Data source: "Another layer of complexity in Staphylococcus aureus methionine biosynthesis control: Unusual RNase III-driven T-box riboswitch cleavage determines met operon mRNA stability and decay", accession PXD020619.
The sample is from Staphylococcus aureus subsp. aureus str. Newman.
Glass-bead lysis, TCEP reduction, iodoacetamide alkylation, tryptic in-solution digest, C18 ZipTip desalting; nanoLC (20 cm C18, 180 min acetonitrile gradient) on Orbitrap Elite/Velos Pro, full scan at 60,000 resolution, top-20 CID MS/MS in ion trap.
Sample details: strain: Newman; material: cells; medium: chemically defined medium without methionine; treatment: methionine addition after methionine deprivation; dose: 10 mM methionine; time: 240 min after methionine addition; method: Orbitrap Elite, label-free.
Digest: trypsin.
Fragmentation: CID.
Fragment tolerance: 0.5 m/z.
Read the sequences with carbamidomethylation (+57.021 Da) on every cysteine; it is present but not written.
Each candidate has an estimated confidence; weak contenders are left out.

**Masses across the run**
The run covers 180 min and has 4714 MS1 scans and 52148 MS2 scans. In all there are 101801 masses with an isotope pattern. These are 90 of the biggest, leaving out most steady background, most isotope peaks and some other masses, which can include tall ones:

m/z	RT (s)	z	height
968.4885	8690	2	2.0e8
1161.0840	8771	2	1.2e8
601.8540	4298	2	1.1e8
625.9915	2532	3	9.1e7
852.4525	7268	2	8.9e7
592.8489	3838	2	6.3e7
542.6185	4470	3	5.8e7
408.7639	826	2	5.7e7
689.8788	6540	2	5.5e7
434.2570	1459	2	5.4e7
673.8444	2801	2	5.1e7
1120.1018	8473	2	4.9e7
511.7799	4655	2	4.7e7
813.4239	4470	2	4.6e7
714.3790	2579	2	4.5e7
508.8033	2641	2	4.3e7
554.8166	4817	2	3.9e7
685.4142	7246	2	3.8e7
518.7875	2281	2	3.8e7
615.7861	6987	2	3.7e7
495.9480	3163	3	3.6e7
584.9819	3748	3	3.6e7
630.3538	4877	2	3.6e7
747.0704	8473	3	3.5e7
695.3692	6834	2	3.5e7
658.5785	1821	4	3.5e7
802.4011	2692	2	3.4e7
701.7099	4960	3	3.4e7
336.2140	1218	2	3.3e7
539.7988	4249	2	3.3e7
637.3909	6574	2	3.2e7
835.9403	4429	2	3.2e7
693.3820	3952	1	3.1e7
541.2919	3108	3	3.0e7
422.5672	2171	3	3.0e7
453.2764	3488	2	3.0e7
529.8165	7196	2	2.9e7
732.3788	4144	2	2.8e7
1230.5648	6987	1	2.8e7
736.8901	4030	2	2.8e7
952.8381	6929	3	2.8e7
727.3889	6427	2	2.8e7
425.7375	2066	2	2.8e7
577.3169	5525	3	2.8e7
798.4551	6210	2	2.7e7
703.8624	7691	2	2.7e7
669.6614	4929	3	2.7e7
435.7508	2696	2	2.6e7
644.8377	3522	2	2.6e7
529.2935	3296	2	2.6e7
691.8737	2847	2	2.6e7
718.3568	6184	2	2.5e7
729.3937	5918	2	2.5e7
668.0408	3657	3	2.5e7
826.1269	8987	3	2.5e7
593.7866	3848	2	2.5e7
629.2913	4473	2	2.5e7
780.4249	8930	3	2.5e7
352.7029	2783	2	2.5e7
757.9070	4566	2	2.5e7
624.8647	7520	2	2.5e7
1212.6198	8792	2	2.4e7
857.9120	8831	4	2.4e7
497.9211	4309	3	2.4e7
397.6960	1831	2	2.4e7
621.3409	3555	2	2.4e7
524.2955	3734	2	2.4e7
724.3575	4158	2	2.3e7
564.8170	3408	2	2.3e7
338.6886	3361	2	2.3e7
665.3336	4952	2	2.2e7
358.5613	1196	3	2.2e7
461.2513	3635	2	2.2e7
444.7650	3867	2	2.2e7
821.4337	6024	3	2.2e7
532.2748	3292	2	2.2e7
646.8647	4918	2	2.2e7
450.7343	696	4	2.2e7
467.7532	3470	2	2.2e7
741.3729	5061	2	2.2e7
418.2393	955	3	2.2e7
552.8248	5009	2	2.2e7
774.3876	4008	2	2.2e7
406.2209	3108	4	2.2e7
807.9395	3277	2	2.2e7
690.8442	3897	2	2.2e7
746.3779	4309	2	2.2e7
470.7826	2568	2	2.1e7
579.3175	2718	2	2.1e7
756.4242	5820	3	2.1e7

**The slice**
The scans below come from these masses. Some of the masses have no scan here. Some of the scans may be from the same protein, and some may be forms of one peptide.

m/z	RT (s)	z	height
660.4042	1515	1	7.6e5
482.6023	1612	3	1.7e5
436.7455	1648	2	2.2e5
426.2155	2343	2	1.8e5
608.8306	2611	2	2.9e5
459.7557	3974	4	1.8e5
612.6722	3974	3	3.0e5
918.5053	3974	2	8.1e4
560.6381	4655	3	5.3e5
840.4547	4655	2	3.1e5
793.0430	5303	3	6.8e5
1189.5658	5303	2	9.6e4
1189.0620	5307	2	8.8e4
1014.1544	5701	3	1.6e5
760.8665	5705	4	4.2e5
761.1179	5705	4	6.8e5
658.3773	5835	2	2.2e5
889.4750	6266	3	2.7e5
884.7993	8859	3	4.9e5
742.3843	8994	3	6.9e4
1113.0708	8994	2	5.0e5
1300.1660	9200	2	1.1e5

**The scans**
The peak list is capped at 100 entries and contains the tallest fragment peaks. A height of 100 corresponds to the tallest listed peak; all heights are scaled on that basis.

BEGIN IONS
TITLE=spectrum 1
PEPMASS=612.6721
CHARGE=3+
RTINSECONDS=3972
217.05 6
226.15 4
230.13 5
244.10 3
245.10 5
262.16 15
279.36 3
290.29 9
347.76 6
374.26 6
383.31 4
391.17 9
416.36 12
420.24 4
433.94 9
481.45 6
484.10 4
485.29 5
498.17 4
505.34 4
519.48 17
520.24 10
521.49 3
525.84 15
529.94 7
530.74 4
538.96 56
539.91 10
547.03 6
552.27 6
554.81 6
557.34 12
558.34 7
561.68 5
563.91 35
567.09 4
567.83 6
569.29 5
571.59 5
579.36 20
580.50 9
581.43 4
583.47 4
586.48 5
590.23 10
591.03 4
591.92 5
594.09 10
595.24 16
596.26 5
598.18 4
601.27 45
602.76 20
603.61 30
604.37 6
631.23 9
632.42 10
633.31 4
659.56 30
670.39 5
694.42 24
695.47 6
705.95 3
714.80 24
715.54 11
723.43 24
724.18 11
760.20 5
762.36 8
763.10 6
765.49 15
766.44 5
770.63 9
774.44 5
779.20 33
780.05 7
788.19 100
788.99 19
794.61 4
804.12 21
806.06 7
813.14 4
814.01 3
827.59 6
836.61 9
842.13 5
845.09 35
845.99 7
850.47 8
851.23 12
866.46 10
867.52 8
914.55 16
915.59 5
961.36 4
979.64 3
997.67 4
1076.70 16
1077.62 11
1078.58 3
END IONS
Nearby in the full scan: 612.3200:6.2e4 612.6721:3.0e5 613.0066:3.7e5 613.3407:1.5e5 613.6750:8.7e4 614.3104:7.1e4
Plausible peptides:
1. FNEQLKPLTADYLKR, probability 0.99
Ion assignments: y3 (416.36) | y4 (579.36) | y4^2+ (290.29) | y5 (694.42) | y6 (765.49) | y7 (866.46) | y7^2+ (433.94) | y8 (979.64) | y9 (1076.70) | y9^2+ (538.96) | y10^2+ (602.76) | y11^2+ (659.56) | y12^2+ (723.43) | y13^2+ (788.19) | y13^3+ (525.84) | y14^2+ (845.09) | y14^3+ (563.91) | b2 (262.16) | b3 (391.17) | b5 (632.42) | y10-18^2+ (594.09) | y13-18^2+ (779.20) | b2-17 (245.10) | y4 isotope (580.50) | b5 isotope (633.31) | y5 isotope (695.47) | y6 isotope (766.44) | y9 isotope (1077.62)

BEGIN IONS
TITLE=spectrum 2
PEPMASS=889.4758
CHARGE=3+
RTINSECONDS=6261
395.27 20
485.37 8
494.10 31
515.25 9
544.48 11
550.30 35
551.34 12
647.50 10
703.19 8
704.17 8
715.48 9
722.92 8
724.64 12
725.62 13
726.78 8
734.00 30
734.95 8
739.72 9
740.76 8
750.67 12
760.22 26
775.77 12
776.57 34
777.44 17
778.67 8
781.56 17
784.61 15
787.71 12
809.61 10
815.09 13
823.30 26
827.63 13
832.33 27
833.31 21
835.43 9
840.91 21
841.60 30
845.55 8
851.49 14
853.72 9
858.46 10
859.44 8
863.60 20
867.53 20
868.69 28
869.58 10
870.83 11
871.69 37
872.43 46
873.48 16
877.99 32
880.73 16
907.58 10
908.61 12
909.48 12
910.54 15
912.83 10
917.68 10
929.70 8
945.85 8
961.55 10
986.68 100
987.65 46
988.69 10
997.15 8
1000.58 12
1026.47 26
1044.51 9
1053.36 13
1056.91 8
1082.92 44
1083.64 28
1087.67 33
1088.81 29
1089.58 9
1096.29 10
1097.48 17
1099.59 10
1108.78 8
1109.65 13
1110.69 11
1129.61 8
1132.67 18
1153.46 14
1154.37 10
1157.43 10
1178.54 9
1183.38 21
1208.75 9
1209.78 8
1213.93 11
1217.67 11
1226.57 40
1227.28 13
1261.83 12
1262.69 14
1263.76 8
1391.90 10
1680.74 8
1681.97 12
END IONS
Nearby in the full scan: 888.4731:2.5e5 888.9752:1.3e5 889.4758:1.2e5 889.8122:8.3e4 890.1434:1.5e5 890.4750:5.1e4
Plausible peptides:
1. TNSTVIEVSYEKDITPITLSTLNK, probability 0.50
2. TNSTVIEVSYEKDITPITLSTINK, probability 0.50
Ion assignments (best match): y7 (776.57) | y9 (986.68) | y9^2+ (494.10) | y10 (1087.67) | y13^2+ (722.92) | y15^2+ (868.69) | y17^2+ (961.55) | y18^2+ (1026.47) | y19^2+ (1082.92) | y22^2+ (1226.57) | b13^2+ (734.00) | b15 (1680.74) | b15^2+ (840.91) | b17^2+ (945.85) | b19^2+ (1053.36) | y8-18 (871.69) | b5-18 (485.37) | y10^2+ or y5-18 (544.48) | y7 isotope (777.44) | y9 isotope (987.65)

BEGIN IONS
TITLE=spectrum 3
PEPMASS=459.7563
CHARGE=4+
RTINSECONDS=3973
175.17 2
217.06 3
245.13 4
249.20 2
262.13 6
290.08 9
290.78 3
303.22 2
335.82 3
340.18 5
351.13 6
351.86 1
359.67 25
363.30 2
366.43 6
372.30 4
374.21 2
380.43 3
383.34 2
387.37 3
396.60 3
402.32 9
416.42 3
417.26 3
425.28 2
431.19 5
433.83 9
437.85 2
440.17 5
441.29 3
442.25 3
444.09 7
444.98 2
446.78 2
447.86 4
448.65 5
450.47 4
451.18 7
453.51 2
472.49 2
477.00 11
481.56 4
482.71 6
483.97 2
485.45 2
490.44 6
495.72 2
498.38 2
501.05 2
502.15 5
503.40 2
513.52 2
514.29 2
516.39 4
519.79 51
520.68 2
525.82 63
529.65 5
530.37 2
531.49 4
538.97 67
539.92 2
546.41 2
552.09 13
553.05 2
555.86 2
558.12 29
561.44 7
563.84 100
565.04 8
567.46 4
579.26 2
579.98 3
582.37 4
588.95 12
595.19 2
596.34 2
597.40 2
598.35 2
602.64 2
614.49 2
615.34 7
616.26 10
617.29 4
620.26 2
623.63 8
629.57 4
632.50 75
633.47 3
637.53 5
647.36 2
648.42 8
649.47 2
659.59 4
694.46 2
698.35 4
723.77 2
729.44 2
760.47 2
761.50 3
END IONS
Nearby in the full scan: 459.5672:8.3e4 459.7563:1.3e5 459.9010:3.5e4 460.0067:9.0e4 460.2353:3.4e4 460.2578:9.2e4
The same neutral mass as scan 1, at another charge and at about the same time. Shared peaks include scan 1's b2, b5, y7^2+, y9^2+, y13^3+ and y14^3+.
Plausible peptides:
1. FNEQLKPLTADYLKR, probability 0.99
Ion assignments: y2 (303.22) | y7^2+ (433.83) | y9^2+ (538.97) | y9^3+ (359.67) | y10^3+ (402.32) | y13^3+ (525.82) | y14^3+ (563.84) | b2 (262.13) | b5 (632.50) | b8-18^2+ or y12-18^3+ (477.00) | b5 isotope (633.47)

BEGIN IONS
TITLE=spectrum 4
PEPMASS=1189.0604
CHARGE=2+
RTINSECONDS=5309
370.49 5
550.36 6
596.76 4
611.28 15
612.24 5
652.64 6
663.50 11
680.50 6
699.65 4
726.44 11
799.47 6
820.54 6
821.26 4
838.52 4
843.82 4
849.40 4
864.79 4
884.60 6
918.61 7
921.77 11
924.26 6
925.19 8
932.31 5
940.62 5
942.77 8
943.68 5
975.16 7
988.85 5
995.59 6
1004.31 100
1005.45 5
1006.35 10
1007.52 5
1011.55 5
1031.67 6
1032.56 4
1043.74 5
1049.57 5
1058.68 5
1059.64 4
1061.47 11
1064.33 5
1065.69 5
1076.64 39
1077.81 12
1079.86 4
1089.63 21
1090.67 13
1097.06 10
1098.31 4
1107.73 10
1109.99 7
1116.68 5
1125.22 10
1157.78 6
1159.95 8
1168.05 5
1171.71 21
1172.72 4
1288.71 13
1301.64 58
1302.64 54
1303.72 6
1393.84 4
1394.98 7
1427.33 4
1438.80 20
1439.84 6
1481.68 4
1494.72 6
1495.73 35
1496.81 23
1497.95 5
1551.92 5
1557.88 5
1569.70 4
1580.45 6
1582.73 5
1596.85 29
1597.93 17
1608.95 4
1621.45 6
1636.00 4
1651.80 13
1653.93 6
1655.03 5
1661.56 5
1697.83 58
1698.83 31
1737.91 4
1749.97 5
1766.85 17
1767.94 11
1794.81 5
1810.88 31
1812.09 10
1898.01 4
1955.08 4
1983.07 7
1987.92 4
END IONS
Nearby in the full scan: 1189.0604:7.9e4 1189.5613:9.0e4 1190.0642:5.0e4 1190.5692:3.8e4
Plausible peptides:
1. ANANPVITTGHPDFSEDMLYGK, probability 0.99
Ion assignments: y5 (611.28) | y6 (726.44) | y9 (1089.63) | y11 (1301.64) | y12 (1438.80) | y13 (1495.73) | y14 (1596.85) | y15 (1697.83) | y16 (1810.88) | y18^2+ (1004.31) | y19^2+ (1061.47) | b7 (680.50) | b11 (1076.64) | b13 (1288.71) | b16 (1651.80) | b17 (1766.85) | b18 (1898.01) | b19^2+ (1006.35) | y7-17 (838.52) | b6-17 (550.36) | b7-17 (663.50) | b11-18 (1058.68) | y5 isotope (612.24) | b11 isotope (1077.81) | y9 isotope (1090.67) | y11 isotope (1302.64) | y12 isotope (1439.84) | y13 isotope (1496.81) | y14 isotope (1597.93) | y15 isotope (1698.83) | b17 isotope (1767.94)

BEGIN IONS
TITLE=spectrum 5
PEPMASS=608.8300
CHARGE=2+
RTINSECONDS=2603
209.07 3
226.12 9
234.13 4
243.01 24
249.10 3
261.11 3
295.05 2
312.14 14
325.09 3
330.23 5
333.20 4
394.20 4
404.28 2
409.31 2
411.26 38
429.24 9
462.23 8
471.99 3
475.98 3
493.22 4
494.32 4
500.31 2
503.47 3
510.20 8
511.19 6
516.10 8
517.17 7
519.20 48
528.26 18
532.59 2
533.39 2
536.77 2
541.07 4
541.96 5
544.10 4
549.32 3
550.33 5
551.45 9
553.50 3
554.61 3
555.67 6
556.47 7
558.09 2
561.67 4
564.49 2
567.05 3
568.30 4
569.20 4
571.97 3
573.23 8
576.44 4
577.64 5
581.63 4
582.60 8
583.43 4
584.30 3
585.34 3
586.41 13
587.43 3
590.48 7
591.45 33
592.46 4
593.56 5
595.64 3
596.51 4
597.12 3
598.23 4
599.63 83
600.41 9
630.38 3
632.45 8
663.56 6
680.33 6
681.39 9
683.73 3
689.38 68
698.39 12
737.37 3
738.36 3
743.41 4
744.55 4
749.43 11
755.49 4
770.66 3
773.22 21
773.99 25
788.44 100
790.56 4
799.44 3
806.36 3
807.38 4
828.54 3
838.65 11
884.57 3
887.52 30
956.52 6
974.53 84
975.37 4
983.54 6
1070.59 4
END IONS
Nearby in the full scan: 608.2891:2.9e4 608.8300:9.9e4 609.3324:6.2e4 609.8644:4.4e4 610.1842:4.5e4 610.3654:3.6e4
Plausible peptides:
1. NQSVVGIGEVSK, probability 0.99
Ion assignments: y2 (234.13) | y3 (333.20) | y4 (462.23) | y5 (519.20) | y7 (689.38) | y8 (788.44) | y9 (887.52) | y10 (974.53) | b2 (243.01) | b3 (330.23) | b4 (429.24) | b5 (528.26) | b7 (698.39) | b8 (755.49) | b10 (983.54) | b11 (1070.59) | y10-18 (956.52) | b2-17 (226.12) | b3-18 (312.14) | b4-18 (411.26) | b5-18 (510.20) | b6-17 (568.30) | b7-18 (680.33) | b7-17 (681.39) | b8-18 (737.37) | a5 (500.31) | precursor-18^2+ (599.63) | y10 isotope (975.37)

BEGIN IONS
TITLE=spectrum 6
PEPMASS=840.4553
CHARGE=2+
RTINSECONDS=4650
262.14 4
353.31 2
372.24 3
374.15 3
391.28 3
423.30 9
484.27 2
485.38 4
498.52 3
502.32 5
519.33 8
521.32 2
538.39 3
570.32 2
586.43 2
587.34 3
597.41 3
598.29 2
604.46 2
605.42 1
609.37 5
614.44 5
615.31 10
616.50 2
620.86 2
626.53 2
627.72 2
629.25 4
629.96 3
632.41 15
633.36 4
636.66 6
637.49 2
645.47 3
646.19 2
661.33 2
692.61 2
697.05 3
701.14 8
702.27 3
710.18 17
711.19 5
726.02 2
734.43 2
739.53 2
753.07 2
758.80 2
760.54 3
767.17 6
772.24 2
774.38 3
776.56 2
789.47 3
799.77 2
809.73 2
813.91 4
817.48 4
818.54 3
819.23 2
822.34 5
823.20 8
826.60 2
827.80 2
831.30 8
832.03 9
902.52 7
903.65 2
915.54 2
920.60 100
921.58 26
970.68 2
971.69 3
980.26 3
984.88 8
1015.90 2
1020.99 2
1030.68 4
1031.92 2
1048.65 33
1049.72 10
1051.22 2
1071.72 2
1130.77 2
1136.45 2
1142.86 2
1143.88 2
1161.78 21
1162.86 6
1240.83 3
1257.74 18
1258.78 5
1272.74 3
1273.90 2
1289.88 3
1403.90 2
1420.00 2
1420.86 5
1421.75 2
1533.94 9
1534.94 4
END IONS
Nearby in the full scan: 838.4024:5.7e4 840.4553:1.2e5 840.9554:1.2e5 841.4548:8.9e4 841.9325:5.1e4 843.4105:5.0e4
Against scan 1, the neutral mass is about 156.10 Da lighter. The peaks in common include that scan's b2, b3 and b5. Shifted by that mass, divided by the ion's charge: scan 1's y4 to 423.30 (y3 here), y5 to 538.39 (y4 here), y6 to 609.37 (y5 here), y9 to 920.60 (y8 here), y12^2+ to 645.47 (y11^2+ here).
Plausible peptides:
1. FNEQLKPLTADYLK, probability 0.99
Ion assignments: y3 (423.30) | y4 (538.39) | y5 (609.37) | y8 (920.60) | y9 (1048.65) | y10 (1161.78) | y11 (1289.88) | y11^2+ (645.47) | y12^2+ (710.18) | y13^2+ (767.17) | b2 (262.14) | b3 (391.28) | b4 (519.33) | b5 (632.41) | b6 (760.54) | b8 (970.68) | b9 (1071.72) | b10 (1142.86) | b11 (1257.74) | b12 (1420.86) | b13 (1533.94) | y8-18 (902.52) | y9-18 (1030.68) | y11-17 (1272.74) | b3-17 (374.15) | b4-17 (502.32) | b5-18 (614.44) | b5-17 (615.31) | precursor-18^2+ (831.30) | b5-17 isotope (616.50) | b5 isotope (633.36) | y8 isotope (921.58) | y9 isotope (1049.72) | b10 isotope (1143.88) | y10 isotope (1162.86) | b11 isotope (1258.78) | y11-17 isotope (1273.90) | b12 isotope (1421.75) | b13 isotope (1534.94)

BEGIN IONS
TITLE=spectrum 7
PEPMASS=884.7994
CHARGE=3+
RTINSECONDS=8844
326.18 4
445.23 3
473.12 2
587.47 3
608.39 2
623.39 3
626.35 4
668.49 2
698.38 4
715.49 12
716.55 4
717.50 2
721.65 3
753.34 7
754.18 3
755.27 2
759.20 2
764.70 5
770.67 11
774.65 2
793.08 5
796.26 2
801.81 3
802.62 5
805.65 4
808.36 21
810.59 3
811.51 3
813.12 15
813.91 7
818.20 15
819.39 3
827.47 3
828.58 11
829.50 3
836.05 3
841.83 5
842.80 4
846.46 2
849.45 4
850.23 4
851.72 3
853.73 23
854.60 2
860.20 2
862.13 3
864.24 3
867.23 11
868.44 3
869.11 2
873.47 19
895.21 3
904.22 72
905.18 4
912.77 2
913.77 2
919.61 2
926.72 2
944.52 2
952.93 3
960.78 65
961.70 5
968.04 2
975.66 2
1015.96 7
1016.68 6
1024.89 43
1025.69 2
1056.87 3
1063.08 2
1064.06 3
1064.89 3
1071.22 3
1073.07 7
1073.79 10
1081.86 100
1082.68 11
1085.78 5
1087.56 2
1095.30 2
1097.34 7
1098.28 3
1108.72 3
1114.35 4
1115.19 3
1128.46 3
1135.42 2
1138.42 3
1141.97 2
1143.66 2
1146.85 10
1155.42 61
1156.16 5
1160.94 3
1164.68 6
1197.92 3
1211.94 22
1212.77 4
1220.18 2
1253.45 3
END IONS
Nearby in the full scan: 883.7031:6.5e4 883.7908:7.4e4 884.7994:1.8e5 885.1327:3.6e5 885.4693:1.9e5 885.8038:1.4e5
Plausible peptides:
1. ETLFNQITAEEFDLISGLGKGEIK, probability 0.99
Ion assignments: y15^2+ (818.20) | y16^2+ (853.73) | y17^2+ (904.22) | y18^2+ (960.78) | y19^2+ (1024.89) | y20^2+ (1081.86) | y21^2+ (1155.42) | y21^3+ (770.67) | y22^2+ (1211.94) | y22^3+ (808.36) | b7 (846.46) | b7-18 (828.58) | b6-18 or y20-18^3+ (715.49)

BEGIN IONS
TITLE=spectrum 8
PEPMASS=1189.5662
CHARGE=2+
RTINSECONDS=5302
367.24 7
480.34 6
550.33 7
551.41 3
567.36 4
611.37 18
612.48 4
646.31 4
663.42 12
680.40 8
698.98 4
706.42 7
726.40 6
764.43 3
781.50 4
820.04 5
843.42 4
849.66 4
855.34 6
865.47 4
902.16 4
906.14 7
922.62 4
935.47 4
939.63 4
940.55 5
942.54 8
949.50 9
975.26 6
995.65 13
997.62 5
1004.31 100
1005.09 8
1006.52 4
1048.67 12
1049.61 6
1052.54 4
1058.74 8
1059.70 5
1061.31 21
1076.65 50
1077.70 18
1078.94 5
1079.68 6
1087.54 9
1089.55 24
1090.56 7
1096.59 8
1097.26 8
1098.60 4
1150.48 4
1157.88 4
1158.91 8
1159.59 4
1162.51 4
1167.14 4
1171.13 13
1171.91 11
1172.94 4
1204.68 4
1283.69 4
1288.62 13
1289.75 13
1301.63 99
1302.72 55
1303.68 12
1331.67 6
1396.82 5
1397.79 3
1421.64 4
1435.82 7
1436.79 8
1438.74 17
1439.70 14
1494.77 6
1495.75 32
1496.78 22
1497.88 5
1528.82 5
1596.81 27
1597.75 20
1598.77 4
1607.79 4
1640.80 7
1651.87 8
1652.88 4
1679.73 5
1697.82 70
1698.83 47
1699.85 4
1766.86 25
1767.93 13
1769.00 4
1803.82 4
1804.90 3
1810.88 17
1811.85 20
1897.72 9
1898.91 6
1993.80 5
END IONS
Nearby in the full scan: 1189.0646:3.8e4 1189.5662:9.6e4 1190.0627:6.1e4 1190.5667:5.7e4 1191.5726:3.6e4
Plausible peptides:
1. ANANPVITTGHPDFSEDMLYGK picked at isotope +1, probability 0.99
Ion assignments: y3 (367.24) | y4 (480.34) | y5 (611.37) | y6 (726.40) | y7 (855.34) | y8 (942.54) | y9 (1089.55) | y10 (1204.68) | y11 (1301.63) | y12 (1438.74) | y13 (1495.75) | y14 (1596.81) | y15 (1697.82) | y16 (1810.88) | y16^2+ (906.14) | y18^2+ (1004.31) | y19^2+ (1061.31) | y20^2+ (1096.59) | b6 (567.36) | b7 (680.40) | b8 (781.50) | b10 (939.63) | b11 (1076.65) | b13 (1288.62) | b14 (1435.82) | b16 (1651.87) | b17 (1766.86) | b18^2+ (949.50) | y11-18 (1283.69) | y12-17 (1421.64) | y15-18 (1679.73) | b6-17 (550.33) | b7-17 (663.42) | b8-17 (764.43) | b9-17 (865.47) | b10-17 (922.62) | b11-18 (1058.74) | a11 (1048.67) | a15 (1494.77) | b20^2+ or y20-18^2+ (1087.54) | b6-17 isotope (551.41) | y5 isotope (612.48) | b11 isotope (1077.70) | y9 isotope (1090.56) | b13 isotope (1289.75) | y11 isotope (1302.72) | b14 isotope (1436.79) | y12 isotope (1439.70) | y13 isotope (1496.78) | y14 isotope (1597.75) | b16 isotope (1652.88) | y15 isotope (1698.83) | b17 isotope (1767.93) | y16 isotope (1811.85)

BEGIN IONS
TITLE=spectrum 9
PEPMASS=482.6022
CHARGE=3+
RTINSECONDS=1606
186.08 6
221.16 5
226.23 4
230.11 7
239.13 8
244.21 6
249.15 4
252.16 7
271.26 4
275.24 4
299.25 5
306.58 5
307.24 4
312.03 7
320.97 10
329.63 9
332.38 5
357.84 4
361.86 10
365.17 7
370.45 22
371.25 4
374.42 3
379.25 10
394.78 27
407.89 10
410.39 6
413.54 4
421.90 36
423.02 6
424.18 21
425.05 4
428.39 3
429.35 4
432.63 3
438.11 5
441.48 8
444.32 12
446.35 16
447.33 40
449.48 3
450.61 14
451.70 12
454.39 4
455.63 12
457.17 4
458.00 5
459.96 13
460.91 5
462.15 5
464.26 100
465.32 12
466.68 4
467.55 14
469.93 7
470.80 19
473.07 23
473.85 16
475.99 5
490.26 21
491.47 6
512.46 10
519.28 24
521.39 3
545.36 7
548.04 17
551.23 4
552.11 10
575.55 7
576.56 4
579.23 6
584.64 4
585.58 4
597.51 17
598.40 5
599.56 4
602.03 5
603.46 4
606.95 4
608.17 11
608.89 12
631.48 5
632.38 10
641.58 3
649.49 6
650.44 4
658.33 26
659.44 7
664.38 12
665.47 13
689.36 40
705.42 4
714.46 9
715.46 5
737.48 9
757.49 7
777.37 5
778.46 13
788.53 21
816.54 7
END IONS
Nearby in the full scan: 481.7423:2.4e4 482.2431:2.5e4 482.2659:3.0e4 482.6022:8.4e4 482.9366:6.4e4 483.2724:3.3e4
Compared with scan 5, the neutral mass is about 229.14 Da heavier. Recurring here: that scan's y5, y7 and y8. Shifted by that mass: scan 5's b4 to 658.33 (b6 here), b5 to 757.49 (b7 here).
Plausible peptides:
1. TKNQSVVGIGEVSK, probability 0.99
Ion assignments: y5 (519.28) | y6 (632.38) | y7 (689.36) | y8 (788.53) | y8^2+ (394.78) | y11^2+ (552.11) | y12^2+ (608.89) | b2 (230.11) | b6 (658.33) | b6^2+ (329.63) | b7 (757.49) | b7^2+ (379.25) | b8^2+ (407.89) | b9^2+ (464.26) | b6 isotope (659.44)

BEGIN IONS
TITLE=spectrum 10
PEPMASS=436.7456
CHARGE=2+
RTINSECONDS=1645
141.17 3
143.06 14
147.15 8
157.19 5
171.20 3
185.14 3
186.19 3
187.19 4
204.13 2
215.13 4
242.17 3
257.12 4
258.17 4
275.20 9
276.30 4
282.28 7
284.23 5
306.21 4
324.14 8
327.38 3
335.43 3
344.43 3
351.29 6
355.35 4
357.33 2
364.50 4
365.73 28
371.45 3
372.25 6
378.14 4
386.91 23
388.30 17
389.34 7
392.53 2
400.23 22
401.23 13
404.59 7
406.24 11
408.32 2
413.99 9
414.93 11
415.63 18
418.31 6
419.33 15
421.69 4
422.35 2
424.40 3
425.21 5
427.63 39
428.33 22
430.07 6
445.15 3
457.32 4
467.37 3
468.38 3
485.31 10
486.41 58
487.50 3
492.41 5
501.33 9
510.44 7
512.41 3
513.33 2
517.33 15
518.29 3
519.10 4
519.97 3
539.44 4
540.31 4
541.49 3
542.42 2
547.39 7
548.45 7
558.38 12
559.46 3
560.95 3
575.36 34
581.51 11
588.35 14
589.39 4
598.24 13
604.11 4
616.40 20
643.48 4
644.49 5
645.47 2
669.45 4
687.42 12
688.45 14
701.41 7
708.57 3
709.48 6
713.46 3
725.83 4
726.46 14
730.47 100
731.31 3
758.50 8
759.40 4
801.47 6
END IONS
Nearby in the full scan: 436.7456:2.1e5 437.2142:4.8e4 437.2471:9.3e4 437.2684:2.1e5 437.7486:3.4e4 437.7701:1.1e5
Plausible peptides:
1. AANDLLQK, probability 0.99
Ion assignments: y1 (147.15) | y2 (275.20) | y3 (388.30) | y4 (501.33) | y5 (616.40) | y6 (730.47) | y6^2+ (365.73) | y7 (801.47) | b2 (143.06) | b3 (257.12) | b4 (372.25) | b5 (485.31) | b6 (598.24) | b7 (726.46) | y6-17 (713.46) | precursor-18^2+ (427.63) | y6 isotope (731.31)

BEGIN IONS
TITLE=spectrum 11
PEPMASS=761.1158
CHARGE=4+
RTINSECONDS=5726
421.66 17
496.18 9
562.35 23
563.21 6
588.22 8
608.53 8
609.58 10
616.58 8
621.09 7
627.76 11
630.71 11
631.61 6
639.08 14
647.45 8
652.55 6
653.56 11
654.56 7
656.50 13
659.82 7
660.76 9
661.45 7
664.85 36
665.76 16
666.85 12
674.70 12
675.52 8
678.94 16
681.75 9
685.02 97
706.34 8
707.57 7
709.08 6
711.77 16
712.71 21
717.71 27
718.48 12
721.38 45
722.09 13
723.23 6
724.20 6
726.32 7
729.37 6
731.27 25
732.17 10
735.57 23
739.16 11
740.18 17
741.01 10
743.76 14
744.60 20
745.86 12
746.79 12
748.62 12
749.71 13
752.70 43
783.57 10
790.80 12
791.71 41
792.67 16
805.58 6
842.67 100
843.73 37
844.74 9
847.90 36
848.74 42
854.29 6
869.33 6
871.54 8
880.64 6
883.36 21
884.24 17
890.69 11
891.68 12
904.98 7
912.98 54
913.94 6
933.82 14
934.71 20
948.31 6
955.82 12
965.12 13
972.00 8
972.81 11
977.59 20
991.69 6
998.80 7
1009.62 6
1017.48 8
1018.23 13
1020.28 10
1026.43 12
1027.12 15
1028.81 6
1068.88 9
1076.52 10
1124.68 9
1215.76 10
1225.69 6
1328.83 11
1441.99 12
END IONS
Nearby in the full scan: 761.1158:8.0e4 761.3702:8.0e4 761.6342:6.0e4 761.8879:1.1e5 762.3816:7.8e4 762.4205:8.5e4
Plausible peptides:
1. WNHNEPLVGQTALFESGAHFN[Deamidated]PSQGFR, probability 0.30
2. WNHNEPLVGQTALFESGAHFNPSQ[Deamidated]GFR, probability 0.25
3. WN[Deamidated]HNEPLVGQTALFESGAHFNPSQGFR, probability 0.05
4. WNHN[Deamidated]EPLVGQTALFESGAHFNPSQGFR, probability 0.05
Ion assignments (best match): y14^2+ (791.71) | y15^2+ (847.90) | y16^2+ (883.36) | y17^2+ (933.82) | y19^2+ (1026.43) | y19^3+ (685.02) | b11^2+ (639.08) | y19-18^2+ (1017.48) | b13-18^2+ (722.09) | b22-18^2+ (1215.76) | y13^2+ or y20^3+ (717.71)

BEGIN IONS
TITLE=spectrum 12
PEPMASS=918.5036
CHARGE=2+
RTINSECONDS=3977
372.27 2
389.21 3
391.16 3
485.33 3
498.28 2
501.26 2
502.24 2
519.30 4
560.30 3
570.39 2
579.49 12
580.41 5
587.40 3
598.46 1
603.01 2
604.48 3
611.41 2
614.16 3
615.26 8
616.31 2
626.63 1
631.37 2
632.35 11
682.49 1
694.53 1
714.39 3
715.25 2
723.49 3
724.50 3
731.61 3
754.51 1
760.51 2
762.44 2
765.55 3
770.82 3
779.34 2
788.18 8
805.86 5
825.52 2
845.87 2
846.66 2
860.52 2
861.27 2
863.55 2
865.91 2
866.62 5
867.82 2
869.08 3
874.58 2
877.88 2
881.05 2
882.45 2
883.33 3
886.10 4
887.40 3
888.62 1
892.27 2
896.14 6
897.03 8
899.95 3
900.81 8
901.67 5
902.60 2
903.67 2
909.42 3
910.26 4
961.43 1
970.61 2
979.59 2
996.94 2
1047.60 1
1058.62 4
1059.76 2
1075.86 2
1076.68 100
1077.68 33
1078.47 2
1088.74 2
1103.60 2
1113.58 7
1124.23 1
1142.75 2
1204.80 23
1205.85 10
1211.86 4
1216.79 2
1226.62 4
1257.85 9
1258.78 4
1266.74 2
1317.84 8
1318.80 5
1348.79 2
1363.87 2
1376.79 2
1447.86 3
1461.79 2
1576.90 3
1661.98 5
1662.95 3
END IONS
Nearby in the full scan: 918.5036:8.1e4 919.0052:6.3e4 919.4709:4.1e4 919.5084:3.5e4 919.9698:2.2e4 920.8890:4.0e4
Same neutral mass as scan 1, in a different charge state and at about the same time. Recurring here: scan 1's b5, y4, y6, y7, y8, y9, y12^2+ and y13^2+.
Plausible peptides:
1. FNEQLKPLTADYLKR, probability 0.99
Ion assignments: y4 (579.49) | y6 (765.55) | y7 (866.62) | y8 (979.59) | y9 (1076.68) | y10 (1204.80) | y11 (1317.84) | y12^2+ (723.49) | y13^2+ (788.18) | b3 (391.16) | b4 (519.30) | b5 (632.35) | b11 (1257.85) | b14 (1661.98) | y9-18 (1058.62) | b5-17 (615.26) | a5 (604.48) | y4 isotope (580.41) | b5-17 isotope (616.31) | y9 isotope (1077.68) | y10 isotope (1205.85) | b11 isotope (1258.78) | y11 isotope (1318.80) | b14 isotope (1662.95)

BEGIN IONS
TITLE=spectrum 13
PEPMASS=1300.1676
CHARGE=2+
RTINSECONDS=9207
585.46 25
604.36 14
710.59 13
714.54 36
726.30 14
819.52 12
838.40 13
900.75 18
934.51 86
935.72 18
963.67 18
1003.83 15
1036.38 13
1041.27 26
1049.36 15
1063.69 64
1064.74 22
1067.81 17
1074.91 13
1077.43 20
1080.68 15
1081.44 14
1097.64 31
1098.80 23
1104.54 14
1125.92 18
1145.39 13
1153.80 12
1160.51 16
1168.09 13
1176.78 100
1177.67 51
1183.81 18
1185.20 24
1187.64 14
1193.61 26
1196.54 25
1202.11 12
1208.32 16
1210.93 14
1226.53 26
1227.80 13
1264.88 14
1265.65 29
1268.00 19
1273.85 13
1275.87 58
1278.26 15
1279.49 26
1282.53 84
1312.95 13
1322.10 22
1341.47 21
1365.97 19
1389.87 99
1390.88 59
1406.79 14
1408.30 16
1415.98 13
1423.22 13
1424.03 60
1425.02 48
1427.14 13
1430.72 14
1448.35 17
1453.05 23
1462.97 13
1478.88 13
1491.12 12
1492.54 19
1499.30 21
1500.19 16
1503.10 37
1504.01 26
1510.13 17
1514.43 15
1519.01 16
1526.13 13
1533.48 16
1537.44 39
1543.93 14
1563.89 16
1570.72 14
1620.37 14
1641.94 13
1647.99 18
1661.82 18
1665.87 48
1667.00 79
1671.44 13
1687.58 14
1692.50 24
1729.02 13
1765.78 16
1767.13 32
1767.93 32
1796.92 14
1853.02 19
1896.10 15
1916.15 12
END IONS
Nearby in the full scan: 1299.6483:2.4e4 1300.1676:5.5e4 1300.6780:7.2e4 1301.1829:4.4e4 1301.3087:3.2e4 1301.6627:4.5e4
Plausible peptides:
1. IDTDIFQTYINVLEGYEVTLPR, probability 0.90
Ion assignments: y5 (585.46) | y6 (714.54) | y9 (1063.69) | y10 (1176.78) | y11 (1275.87) | y12 (1389.87) | y13 (1503.10) | y15 (1767.13) | b9 (1097.64) | b12 (1424.03) | b9-17 (1080.68) | b10-17 (1193.61) | b12-17 (1406.79) | b8 or y8 (934.51) | b14-18 or y14-18 (1647.99) | y14 or b14 (1665.87) | y9 isotope (1064.74) | b9 isotope (1098.80) | y10 isotope (1177.67) | y12 isotope (1390.88) | b12 isotope (1425.02) | y13 isotope (1504.01) | y15 isotope (1767.93)

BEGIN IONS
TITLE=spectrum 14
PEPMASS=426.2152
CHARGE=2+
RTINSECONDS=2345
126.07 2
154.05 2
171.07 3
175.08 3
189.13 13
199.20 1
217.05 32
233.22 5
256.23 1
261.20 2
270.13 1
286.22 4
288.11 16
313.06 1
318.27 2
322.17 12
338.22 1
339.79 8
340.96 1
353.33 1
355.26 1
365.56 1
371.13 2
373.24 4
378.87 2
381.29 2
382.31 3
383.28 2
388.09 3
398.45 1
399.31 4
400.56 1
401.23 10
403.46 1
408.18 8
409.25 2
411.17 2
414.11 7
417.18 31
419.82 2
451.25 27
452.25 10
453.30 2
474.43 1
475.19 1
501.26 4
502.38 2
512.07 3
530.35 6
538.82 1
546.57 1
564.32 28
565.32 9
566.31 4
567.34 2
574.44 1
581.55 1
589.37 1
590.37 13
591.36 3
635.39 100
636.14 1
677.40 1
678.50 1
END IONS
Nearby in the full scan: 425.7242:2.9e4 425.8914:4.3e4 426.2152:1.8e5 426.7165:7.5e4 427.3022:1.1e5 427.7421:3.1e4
Plausible peptides:
1. SEALEFR, probability 0.99
Ion assignments: y1 (175.08) | y2 (322.17) | y3 (451.25) | y4 (564.32) | y5 (635.39) | b2 (217.05) | b3 (288.11) | b4 (401.23) | b5 (530.35) | a2 (189.13) | a4 (373.24) | precursor-18^2+ (417.18) | y3 isotope (452.25) | y4 isotope (565.32)

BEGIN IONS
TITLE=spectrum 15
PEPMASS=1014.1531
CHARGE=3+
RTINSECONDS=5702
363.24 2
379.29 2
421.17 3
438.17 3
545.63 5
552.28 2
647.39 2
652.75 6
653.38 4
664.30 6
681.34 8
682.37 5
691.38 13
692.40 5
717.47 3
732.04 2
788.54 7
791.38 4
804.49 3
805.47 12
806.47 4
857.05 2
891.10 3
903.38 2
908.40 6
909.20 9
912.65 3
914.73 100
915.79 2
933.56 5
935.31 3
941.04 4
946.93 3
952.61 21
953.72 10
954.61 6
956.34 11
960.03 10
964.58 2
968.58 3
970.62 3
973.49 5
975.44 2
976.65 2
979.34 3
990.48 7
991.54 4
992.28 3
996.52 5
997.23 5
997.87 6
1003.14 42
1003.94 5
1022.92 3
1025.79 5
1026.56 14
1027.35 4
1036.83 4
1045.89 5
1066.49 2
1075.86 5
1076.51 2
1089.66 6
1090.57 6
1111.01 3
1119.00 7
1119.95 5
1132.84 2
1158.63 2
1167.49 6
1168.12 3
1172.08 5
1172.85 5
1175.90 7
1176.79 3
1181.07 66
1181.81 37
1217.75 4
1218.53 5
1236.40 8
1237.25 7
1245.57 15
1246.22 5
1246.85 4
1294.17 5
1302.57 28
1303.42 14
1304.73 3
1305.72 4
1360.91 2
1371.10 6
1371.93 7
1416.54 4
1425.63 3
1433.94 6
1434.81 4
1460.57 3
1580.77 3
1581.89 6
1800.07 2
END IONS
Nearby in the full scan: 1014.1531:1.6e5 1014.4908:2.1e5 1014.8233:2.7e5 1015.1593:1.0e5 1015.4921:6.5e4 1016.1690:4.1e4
Plausible peptides:
1. WNHNEPLVGQTALFESGAHFNPSQGFR, probability 0.99
Ion assignments: y3 (379.29) | y6 (691.38) | y7 (805.47) | y8 (952.61) | y9 (1089.66) | y11 (1217.75) | y12 (1304.73) | y14 (1580.77) | y17^2+ (933.56) | y22^2+ (1181.07) | y23^2+ (1245.57) | y24^2+ (1302.57) | b3 (438.17) | b4 (552.28) | b5 (681.34) | b8 (990.48) | b14^2+ (804.49) | b16^2+ (912.65) | b17^2+ (941.04) | b18^2+ (976.65) | b26^3+ (956.34) | b5-17 (664.30) | b8-17 (973.49) | b10-17 (1158.63) | y6 isotope (692.40) | y7 isotope (806.47) | y8 isotope (953.72) | b8 isotope (991.54)

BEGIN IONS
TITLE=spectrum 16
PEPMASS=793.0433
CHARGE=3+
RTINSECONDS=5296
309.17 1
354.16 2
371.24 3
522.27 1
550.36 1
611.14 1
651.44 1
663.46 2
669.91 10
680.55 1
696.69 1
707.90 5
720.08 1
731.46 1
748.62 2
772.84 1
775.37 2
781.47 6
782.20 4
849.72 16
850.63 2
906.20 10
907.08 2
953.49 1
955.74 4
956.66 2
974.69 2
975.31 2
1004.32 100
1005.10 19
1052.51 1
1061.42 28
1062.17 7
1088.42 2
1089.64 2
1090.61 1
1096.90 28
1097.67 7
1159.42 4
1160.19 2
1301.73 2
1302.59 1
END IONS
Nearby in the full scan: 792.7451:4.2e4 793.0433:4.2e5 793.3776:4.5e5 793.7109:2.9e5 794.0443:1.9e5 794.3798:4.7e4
Same neutral mass as scan 4, in a different charge state and at about the same time. The peaks in common include scan 4's y9, y11, y18^2+ and y19^2+.
Plausible peptides:
1. ANANPVITTGHPDFSEDMLYGK, probability 0.99
Ion assignments: y9 (1089.64) | y11 (1301.73) | y15^2+ (849.72) | y16^2+ (906.20) | y17^2+ (955.74) | y18^2+ (1004.32) | y18^3+ (669.91) | y19^2+ (1061.42) | y19^3+ (707.90) | y20^2+ (1096.90) | b4 (371.24) | b8 (781.47) | b4-17 (354.16) | y9 isotope (1090.61) | y11 isotope (1302.59)

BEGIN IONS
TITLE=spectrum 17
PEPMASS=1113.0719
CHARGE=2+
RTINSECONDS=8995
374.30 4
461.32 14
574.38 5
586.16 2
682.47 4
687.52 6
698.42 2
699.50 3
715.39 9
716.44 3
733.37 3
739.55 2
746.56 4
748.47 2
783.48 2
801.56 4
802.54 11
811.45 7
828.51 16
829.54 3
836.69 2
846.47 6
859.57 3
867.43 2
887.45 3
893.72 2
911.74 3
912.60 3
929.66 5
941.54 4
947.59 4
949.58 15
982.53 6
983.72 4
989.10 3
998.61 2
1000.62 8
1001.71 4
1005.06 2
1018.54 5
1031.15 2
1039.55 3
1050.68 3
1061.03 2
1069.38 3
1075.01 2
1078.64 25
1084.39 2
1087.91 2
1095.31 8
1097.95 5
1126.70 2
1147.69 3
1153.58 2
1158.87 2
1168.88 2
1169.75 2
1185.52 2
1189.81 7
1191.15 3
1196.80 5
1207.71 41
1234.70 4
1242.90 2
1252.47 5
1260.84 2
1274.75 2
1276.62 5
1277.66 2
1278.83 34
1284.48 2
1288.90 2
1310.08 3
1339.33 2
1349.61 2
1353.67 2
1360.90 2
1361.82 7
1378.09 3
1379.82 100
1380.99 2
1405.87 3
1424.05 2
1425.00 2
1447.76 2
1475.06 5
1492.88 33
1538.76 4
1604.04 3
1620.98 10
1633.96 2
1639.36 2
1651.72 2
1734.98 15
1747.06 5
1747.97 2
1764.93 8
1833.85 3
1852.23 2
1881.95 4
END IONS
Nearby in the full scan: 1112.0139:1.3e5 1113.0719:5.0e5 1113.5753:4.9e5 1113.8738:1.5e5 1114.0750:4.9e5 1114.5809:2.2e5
Plausible peptides:
1. ETLFNQITAEEFDLISGLGK, probability 0.99
Ion assignments: y4 (374.30) | y5 (461.32) | y6 (574.38) | y7 (687.52) | y8 (802.54) | y9 (949.58) | y10 (1078.64) | y11 (1207.71) | y12 (1278.83) | y13 (1379.82) | y14 (1492.88) | y15 (1620.98) | y16 (1734.98) | y17 (1881.95) | y17^2+ (941.54) | b6 (733.37) | b7 (846.47) | b8 (947.59) | b9 (1018.54) | b10 (1147.69) | b11 (1276.62) | b13 (1538.76) | b15 (1764.93) | y13-18 (1361.82) | b6-18 (715.39) | b7-18 (828.51) | b8-18 (929.66) | b9-18 (1000.62) | b12-18 (1405.87) | b15-18 (1747.06) | b11 isotope (1277.66) | y13 isotope (1380.99)

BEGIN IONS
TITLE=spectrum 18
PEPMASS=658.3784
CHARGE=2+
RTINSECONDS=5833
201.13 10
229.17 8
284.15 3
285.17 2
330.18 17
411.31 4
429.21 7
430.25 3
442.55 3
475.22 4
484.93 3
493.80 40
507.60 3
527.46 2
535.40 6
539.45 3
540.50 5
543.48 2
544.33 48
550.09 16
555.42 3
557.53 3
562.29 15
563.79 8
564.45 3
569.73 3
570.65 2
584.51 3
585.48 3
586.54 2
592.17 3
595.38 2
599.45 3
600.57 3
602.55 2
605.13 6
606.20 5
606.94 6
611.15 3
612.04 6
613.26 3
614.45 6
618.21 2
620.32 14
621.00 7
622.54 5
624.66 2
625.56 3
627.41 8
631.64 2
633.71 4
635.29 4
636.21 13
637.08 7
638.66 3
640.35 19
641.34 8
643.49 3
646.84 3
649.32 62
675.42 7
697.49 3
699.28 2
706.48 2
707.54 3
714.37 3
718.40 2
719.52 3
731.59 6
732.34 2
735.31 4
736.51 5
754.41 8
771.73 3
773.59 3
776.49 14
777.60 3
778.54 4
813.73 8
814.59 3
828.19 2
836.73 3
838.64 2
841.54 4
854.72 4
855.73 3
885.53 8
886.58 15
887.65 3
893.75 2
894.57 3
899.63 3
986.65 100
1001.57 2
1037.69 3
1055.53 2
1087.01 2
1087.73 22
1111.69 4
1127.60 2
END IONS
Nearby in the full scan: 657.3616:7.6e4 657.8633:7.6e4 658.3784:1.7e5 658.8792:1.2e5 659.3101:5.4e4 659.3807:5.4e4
Plausible peptides:
1. DITPITLSTLNK, probability 0.50
2. DITPITLSTINK, probability 0.50
Ion assignments (best match): y4 (475.22) | y5 (562.29) | y6 (675.42) | y7 (776.49) | y9 (986.65) | y9^2+ (493.80) | y10 (1087.73) | b2 (229.17) | b3 (330.18) | b7 (754.41) | b8 (841.54) | b10 (1055.53) | b7-18 (736.51) | b10-18 (1037.69) | a2 (201.13) | y10^2+ or y5-18 (544.33) | precursor-18^2+ (649.32) | y7 isotope (777.60)

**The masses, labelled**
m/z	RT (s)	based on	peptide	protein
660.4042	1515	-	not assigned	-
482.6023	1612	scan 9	TKNQSVVGIGEVSK	Uncharacterized protein (A0A0H3K9S4)
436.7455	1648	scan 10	AANDLLQK	Uncharacterized protein (A0A0H3K9S4)
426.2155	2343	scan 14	SEALEFR	Uncharacterized protein (A0A0H3K9S4)
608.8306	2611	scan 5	NQSVVGIGEVSK	Uncharacterized protein (A0A0H3K9S4)
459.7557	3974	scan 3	FNEQLKPLTADYLKR	Uncharacterized protein (A0A0H3K9S4)
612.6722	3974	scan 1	FNEQLKPLTADYLKR	Uncharacterized protein (A0A0H3K9S4)
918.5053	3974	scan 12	FNEQLKPLTADYLKR	Uncharacterized protein (A0A0H3K9S4)
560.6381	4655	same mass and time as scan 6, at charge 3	FNEQLKPLTADYLK	Uncharacterized protein (A0A0H3K9S4)
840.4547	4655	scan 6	FNEQLKPLTADYLK	Uncharacterized protein (A0A0H3K9S4)
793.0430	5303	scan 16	ANANPVITTGHPDFSEDMLYGK	Uncharacterized protein (A0A0H3K9S4)
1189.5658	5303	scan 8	ANANPVITTGHPDFSEDMLYGK picked at isotope +1	Uncharacterized protein (A0A0H3K9S4)
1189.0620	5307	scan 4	ANANPVITTGHPDFSEDMLYGK	Uncharacterized protein (A0A0H3K9S4)
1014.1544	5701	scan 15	WNHNEPLVGQTALFESGAHFNPSQGFR	Uncharacterized protein (A0A0H3K9S4)
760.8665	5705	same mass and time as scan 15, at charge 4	WNHNEPLVGQTALFESGAHFNPSQGFR	Uncharacterized protein (A0A0H3K9S4)
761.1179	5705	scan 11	WNHNEPLVGQTALFESGAHFN[Deamidated]PSQGFR (only a guess)	Uncharacterized protein (A0A0H3K9S4), if the peptide is right
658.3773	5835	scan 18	DITPITLSTLNK (I or L uncertain)	Uncharacterized protein (A0A0H3K9S4)
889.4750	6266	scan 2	TNSTVIEVSYEKDITPITLSTLNK (I or L uncertain)	Uncharacterized protein (A0A0H3K9S4)
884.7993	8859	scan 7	ETLFNQITAEEFDLISGLGKGEIK	Uncharacterized protein (A0A0H3K9S4)
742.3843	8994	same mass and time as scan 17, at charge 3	ETLFNQITAEEFDLISGLGK	Uncharacterized protein (A0A0H3K9S4)
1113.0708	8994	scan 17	ETLFNQITAEEFDLISGLGK	Uncharacterized protein (A0A0H3K9S4)
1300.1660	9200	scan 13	IDTDIFQTYINVLEGYEVTLPR	Uncharacterized protein (A0A0H3K9S4)

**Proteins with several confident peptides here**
- Scans 1, 2, 3, 4, 5, 6, 7, 8, 9, 10, 12, 13, 14, 15, 16, 17 and 18: 13 peptides of Uncharacterized protein (NWMN_2045, A0A0H3K9S4). These scans cover residues 17-43, 88-109, 115-138, 190-203, 215-238, 314-343 and 379-400 of its 457 residues. Scan 11 may belong here too.